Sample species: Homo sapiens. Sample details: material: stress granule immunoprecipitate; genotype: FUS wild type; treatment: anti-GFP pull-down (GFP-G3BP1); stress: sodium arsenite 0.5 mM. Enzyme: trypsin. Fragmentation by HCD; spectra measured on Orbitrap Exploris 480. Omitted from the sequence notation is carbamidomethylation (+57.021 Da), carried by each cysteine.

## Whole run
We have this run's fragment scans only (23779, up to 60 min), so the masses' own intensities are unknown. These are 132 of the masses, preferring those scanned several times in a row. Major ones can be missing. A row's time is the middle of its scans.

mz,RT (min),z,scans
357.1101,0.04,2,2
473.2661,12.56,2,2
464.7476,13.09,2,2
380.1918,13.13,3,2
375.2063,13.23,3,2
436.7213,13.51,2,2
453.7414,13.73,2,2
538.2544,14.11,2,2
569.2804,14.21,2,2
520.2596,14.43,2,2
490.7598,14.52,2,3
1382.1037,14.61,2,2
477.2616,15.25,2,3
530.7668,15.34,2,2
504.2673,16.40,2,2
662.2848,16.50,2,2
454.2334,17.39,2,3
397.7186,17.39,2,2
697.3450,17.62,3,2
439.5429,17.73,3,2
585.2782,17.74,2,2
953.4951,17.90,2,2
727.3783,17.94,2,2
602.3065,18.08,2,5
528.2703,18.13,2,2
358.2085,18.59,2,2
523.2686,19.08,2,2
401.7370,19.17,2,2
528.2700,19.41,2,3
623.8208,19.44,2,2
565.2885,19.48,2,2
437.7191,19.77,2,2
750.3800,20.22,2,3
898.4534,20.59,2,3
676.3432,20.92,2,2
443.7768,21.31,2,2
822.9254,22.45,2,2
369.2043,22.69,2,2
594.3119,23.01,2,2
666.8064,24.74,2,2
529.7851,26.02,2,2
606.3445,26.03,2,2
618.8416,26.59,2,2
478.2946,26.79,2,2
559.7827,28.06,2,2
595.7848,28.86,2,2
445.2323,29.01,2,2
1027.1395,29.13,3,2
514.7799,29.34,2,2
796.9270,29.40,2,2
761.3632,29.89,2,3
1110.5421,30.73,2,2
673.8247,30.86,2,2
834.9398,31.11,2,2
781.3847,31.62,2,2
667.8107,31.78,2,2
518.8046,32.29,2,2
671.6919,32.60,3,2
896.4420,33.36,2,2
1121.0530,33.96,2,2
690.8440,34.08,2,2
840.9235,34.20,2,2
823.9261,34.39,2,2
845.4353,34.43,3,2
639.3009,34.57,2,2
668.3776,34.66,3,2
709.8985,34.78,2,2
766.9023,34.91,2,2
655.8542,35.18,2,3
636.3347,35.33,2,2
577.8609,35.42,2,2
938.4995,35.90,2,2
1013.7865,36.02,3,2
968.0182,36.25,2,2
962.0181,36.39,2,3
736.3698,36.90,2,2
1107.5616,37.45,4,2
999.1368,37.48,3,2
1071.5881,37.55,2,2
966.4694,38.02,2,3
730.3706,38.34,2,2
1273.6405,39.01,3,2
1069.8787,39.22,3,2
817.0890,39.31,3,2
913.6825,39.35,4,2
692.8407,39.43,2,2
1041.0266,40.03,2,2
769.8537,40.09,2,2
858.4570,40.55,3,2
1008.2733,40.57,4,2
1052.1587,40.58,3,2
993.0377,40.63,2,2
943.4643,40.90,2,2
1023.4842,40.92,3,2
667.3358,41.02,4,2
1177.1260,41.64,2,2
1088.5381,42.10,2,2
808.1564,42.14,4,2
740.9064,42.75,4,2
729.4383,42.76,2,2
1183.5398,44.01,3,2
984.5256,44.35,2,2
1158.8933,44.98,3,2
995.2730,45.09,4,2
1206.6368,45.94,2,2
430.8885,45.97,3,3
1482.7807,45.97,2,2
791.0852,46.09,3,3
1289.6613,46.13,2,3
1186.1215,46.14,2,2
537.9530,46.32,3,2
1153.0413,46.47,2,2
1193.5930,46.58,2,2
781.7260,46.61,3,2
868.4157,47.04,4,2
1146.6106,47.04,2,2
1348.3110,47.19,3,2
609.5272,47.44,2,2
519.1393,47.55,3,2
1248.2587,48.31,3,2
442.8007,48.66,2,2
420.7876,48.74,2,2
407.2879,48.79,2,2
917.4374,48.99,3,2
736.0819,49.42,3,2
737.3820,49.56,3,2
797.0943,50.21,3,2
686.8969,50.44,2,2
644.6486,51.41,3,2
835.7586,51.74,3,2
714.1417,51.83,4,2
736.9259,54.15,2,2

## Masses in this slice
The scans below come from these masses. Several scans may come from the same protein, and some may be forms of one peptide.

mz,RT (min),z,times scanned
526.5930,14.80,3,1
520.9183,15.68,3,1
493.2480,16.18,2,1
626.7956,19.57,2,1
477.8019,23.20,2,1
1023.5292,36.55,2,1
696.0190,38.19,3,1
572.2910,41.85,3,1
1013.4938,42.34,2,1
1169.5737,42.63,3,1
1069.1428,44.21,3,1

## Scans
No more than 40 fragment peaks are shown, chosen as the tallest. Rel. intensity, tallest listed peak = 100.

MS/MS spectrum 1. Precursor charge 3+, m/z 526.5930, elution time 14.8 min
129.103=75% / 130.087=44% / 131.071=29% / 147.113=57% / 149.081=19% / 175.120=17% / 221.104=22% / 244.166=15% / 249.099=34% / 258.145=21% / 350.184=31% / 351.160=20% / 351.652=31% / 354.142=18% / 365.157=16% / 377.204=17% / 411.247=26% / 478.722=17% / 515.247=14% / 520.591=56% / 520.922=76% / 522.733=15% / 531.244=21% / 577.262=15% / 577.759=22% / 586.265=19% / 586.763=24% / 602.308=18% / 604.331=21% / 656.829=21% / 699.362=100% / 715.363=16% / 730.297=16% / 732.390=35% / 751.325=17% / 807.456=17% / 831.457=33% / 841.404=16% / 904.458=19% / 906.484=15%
Labelled peaks:
129.103	y1-H2O
130.087	y1-NH3
147.113	y1
249.099	b2-NH3
258.145	y2-H2O
365.157	b6-H2O^2+
478.722	b8-H2O^2+
520.591	precursor-H2O^3+
520.922	precursor-NH3^3+
522.733	b9-NH3^2+
531.244	b9^2+
586.265	b10-H2O^2+
586.763	b10-NH3^2+
604.331	y5
656.829	y11^2+
715.363	y6-NH3
730.297	b6-NH3
732.390	y6
831.457	y7
Call: QHDQTHVQSQLEK - 0.99

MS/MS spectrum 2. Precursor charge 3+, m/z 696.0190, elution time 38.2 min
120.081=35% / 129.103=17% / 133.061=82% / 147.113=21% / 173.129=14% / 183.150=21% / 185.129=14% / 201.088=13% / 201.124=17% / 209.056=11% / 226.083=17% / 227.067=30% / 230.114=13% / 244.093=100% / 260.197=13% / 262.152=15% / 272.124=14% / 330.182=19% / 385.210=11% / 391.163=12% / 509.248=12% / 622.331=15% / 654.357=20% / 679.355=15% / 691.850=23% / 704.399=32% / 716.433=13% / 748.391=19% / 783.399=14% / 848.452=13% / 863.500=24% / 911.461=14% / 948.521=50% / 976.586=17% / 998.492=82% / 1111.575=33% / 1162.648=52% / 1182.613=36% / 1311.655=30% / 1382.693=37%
Labelled peaks:
120.081	imm F
129.103	y1-H2O
147.113	y1
173.129	SL-CO internal
185.129	LA internal
201.088	AE internal
201.124	SL internal
226.083	b2-H2O
227.067	b2-NH3
244.093	b2
260.197	y2
272.124	AEA internal
385.210	LAEA internal
391.163	b3
654.357	y5
691.850	y12^2+
748.391	y13^2+
783.399	y6
848.452	y15^2+
911.461	y7
998.492	y8
1111.575	y9
1182.613	y10
1311.655	y11
1382.693	y12
Call: DQFSLLAEAISQEHQELK - 0.99

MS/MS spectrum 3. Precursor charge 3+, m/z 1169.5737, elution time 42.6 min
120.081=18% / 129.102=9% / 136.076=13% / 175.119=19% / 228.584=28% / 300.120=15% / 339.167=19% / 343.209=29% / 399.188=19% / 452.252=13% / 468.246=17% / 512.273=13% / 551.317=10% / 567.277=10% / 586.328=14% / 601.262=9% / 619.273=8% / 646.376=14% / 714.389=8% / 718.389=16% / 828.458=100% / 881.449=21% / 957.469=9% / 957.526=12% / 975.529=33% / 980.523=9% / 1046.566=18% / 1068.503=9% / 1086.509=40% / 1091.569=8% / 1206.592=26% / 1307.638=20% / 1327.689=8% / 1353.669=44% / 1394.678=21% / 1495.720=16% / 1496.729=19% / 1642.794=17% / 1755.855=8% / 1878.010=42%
Labelled peaks:
120.081	imm F
175.119	y1
300.120	PSD internal
343.209	y3
399.188	PSDV internal
452.252	PGLPS internal
468.246	PAGLE internal
512.273	PSDVL internal
567.277	PGLPSD internal
601.262	b6-H2O
619.273	b6
828.458	y8
957.469	b10
957.526	y9-H2O
975.529	y9
1046.566	y10
1068.503	b11-H2O
1086.509	b11
1206.592	y11
1307.638	y12
1353.669	b14
1394.678	y13
1495.720	y14
1496.729	y14 M+1
1642.794	y15
1755.855	y16
Call: EPSFASPAGLEPGLPSDVLFTSTCAFPSSTLPAR - 0.90

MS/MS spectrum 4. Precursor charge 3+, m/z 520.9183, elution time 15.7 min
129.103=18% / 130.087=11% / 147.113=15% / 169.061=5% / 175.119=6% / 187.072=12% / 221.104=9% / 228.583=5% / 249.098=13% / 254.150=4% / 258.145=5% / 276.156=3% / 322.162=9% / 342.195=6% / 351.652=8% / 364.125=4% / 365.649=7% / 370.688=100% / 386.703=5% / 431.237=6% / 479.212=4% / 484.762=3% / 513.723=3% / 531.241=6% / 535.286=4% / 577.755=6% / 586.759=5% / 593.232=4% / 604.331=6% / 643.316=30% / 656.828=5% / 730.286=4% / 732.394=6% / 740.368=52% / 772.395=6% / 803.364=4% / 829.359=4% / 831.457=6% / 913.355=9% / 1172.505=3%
Against scan 1, this peptide measures about 17.02 Da lighter. The peaks in common include scan 1's y1, y5, y6, y7 and y11^2+.
Labelled peaks:
129.103	y1-H2O
130.087	y1-NH3
147.113	y1
221.104	a2
249.098	b2
258.145	y2-H2O
276.156	y2
364.125	b3
365.649	b6^2+
479.212	b8^2+
484.762	y8^2+
513.723	b9-H2O^2+
535.286	y9^2+
577.755	b10-H2O^2+
586.759	b10^2+
593.232	b5
604.331	y5
656.828	y11^2+
730.286	b6
732.394	y6
829.359	b7
831.457	y7
1172.505	b10
Call: [Gln->pyro-Glu]-QHDQTHVQSQLEK - 0.99

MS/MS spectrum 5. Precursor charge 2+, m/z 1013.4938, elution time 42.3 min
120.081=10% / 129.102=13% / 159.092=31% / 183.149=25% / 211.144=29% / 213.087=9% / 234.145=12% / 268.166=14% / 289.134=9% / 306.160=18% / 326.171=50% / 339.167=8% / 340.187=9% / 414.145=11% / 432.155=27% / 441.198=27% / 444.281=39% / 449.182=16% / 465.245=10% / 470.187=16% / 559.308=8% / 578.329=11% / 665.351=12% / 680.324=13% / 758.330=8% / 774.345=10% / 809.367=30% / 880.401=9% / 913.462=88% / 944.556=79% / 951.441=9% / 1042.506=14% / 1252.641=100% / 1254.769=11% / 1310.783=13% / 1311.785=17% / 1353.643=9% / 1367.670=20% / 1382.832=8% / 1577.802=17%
Labelled peaks:
120.081	imm F
129.102	y1-H2O
159.092	imm W
183.149	PL-CO internal
211.144	PL internal
213.087	DP internal
234.145	y2
306.160	a2
326.171	DPL internal
340.187	PLE internal
441.198	DPLD internal
444.281	y4
449.182	b3
470.187	PEQD internal
559.308	y5
665.351	PLDPLE internal
680.324	PEQDPL internal
774.345	b6
913.462	y8
1042.506	y9
1252.641	y11
1367.670	y12
1577.802	y14
Call: WFDPLDPLEPEQDPLSK - 0.99
Probably mixed in: STSASAEAAPDGPALEEAAGPLVPGLVLGGFGK, 3+, precursor 1012.86. Ions: y5 465.245, y6 578.329, y10 944.556, y14 1310.783

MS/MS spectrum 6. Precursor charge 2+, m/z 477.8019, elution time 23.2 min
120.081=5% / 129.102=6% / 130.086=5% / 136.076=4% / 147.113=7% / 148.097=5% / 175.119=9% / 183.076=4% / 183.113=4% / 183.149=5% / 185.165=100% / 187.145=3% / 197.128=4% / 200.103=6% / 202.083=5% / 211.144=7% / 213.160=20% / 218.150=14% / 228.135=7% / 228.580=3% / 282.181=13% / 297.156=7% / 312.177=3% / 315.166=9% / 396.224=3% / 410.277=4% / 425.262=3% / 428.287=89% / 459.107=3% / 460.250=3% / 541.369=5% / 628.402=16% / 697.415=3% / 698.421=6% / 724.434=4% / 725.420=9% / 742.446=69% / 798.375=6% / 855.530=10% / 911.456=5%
Labelled peaks:
129.102	y1-H2O
130.086	y1-NH3
147.113	y1
183.149	IP-CO internal
185.165	a2
202.083	NS internal
211.144	IP internal
213.160	b2
218.150	y2
228.135	IN internal
282.181	PLA internal
297.156	INS-H2O internal
315.166	INS internal
396.224	b4-H2O
410.277	y4-H2O
428.287	y4
541.369	y5
628.402	y6
724.434	y7-H2O
725.420	y7-NH3
742.446	y7
855.530	y8
Call: VINSIPLAK - 0.99

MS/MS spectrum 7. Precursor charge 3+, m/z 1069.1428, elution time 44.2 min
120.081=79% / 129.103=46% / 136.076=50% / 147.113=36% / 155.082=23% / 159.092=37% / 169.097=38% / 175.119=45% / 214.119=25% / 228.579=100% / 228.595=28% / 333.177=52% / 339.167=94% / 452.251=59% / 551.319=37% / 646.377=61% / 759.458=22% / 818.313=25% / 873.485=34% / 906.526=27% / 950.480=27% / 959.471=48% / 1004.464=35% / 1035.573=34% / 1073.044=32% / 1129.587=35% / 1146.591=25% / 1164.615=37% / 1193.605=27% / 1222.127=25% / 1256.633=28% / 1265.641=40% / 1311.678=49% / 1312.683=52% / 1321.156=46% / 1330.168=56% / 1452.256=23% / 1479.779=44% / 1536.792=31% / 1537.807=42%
Labelled peaks:
120.081	imm F
129.103	y1-H2O
136.076	imm Y
147.113	y1
333.177	y3
646.377	y6
759.458	y7
818.313	b8
906.526	y8
1035.573	y9
1164.615	y10
1311.678	y11
1312.683	y11 M+1
1479.779	y13
1536.792	y14
1537.807	y14 M+1
Call: AGQSSEEEMYNNEEAGPAFEEFLSLIGEK - 0.90

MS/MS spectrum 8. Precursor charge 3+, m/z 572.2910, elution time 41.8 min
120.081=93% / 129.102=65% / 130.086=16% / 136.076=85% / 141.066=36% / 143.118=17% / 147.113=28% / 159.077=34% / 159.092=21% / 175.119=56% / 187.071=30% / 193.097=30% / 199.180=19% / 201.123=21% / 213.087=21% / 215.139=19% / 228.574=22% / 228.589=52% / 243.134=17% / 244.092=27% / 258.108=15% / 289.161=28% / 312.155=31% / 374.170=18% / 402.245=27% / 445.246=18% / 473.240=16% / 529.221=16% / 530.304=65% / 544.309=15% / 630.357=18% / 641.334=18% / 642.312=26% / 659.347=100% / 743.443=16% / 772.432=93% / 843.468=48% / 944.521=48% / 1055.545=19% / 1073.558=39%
Labelled peaks:
159.077	a2
175.119	y1
187.071	b2
215.139	LE-CO internal
243.134	LE internal
244.092	GDA internal
258.108	EQ internal
289.161	y2
402.245	y3
529.221	b6
530.304	y4
641.334	y5-H2O
642.312	b7
659.347	y5
772.432	y6
843.468	y7
944.521	y8
1055.545	y9-H2O
1073.558	y9
Call: ADVGDALETALEQLNR - 0.99

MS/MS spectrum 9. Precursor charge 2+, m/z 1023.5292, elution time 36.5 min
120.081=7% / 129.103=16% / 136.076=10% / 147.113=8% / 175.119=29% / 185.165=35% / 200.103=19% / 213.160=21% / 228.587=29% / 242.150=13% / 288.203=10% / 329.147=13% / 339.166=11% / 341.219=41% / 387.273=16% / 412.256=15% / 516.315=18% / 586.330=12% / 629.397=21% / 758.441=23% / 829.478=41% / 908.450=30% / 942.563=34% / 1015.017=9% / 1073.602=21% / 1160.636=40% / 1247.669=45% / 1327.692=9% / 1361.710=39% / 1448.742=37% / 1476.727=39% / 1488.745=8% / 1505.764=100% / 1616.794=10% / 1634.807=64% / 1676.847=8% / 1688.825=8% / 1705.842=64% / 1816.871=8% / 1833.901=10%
Labelled peaks:
175.119	y1
185.165	a2
200.103	QA internal
213.160	b2
242.150	IQ internal
288.203	y2
329.147	QAE internal
341.219	b3
387.273	y3
412.256	b4
516.315	y4
629.397	y5
758.441	y6
829.478	y7
908.450	y17-H2O^2+
942.563	y8
1015.017	precursor-NH3^2+
1073.602	y9
1160.636	y10
1247.669	y11
1361.710	y12
1448.742	y13
1488.745	y14-NH3
1505.764	y14
1616.794	y15-H2O
1634.807	y15
1688.825	y16-NH3
1705.842	y16
1816.871	y17-NH3
1833.901	y17
Call: VIQAEGSNSSMLAEIEVLR - 0.99

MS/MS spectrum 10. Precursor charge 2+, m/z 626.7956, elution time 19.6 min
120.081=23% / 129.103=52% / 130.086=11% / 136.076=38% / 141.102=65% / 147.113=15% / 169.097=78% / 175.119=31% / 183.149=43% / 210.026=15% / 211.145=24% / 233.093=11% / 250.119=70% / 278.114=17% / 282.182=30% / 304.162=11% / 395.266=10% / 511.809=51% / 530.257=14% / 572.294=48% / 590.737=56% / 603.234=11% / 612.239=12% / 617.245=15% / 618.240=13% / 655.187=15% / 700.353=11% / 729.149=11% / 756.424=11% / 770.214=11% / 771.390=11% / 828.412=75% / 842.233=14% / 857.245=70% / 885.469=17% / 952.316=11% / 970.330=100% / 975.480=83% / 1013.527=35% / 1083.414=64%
Labelled peaks:
120.081	imm F
136.076	imm Y
175.119	y1
250.119	a2
278.114	b2
572.294	y4
700.353	y5
771.390	y6
828.412	y7
975.480	y8
Call: NYFGAQPHYR - 0.99

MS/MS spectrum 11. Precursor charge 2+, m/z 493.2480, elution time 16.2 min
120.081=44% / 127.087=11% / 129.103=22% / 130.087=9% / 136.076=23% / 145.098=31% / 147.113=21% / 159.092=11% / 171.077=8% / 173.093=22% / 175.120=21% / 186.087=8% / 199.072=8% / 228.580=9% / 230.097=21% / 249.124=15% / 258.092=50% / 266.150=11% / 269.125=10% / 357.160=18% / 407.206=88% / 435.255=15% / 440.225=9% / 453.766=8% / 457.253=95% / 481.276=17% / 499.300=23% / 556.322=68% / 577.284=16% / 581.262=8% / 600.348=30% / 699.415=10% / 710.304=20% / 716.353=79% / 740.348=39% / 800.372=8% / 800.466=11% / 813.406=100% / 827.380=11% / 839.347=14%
Labelled peaks:
145.098	a2
173.093	b2
175.120	y1
186.087	NA internal
230.097	PC-CO internal
258.092	PC internal
357.160	PCV internal
407.206	y7^2+
440.225	y4-NH3
457.253	y4
556.322	y5
716.353	y6
740.348	b7
813.406	y7
Call: ATPCVPNAR - 0.99

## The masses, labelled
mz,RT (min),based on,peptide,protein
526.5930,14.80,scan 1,QHDQTHVQSQLEK,CEP57
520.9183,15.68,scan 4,[Gln->pyro-Glu]-QHDQTHVQSQLEK,CEP57
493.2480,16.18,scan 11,ATPCVPNAR,CEP57
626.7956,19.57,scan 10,NYFGAQPHYR,CEP57
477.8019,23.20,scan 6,VINSIPLAK,CEP57
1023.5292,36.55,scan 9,VIQAEGSNSSMLAEIEVLR,LUZP1
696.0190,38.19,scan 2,DQFSLLAEAISQEHQELK,CEP95
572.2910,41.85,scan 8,ADVGDALETALEQLNR,CHPF2
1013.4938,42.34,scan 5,WFDPLDPLEPEQDPLSK,SIPA1L3
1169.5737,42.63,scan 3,EPSFASPAGLEPGLPSDVLFTSTCAFPSSTLPAR,SIPA1L3
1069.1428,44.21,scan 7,AGQSSEEEMYNNEEAGPAFEEFLSLIGEK,SIPA1L3

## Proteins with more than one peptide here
- Scans 1, 4, 6, 10 and 11: 4 peptides of Centrosomal protein of 57 kDa (CEP57, Q86XR8). These scans cover residues 176-188, 249-257, 274-283 and 326-334 of its 500 residues.
- Scans 3, 5 and 7: 3 peptides of Signal-induced proliferation-associated 1-like protein 3 (SIPA1L3, O60292). These scans cover residues 632-660, 1287-1303 and 1554-1587 of its 1781 residues.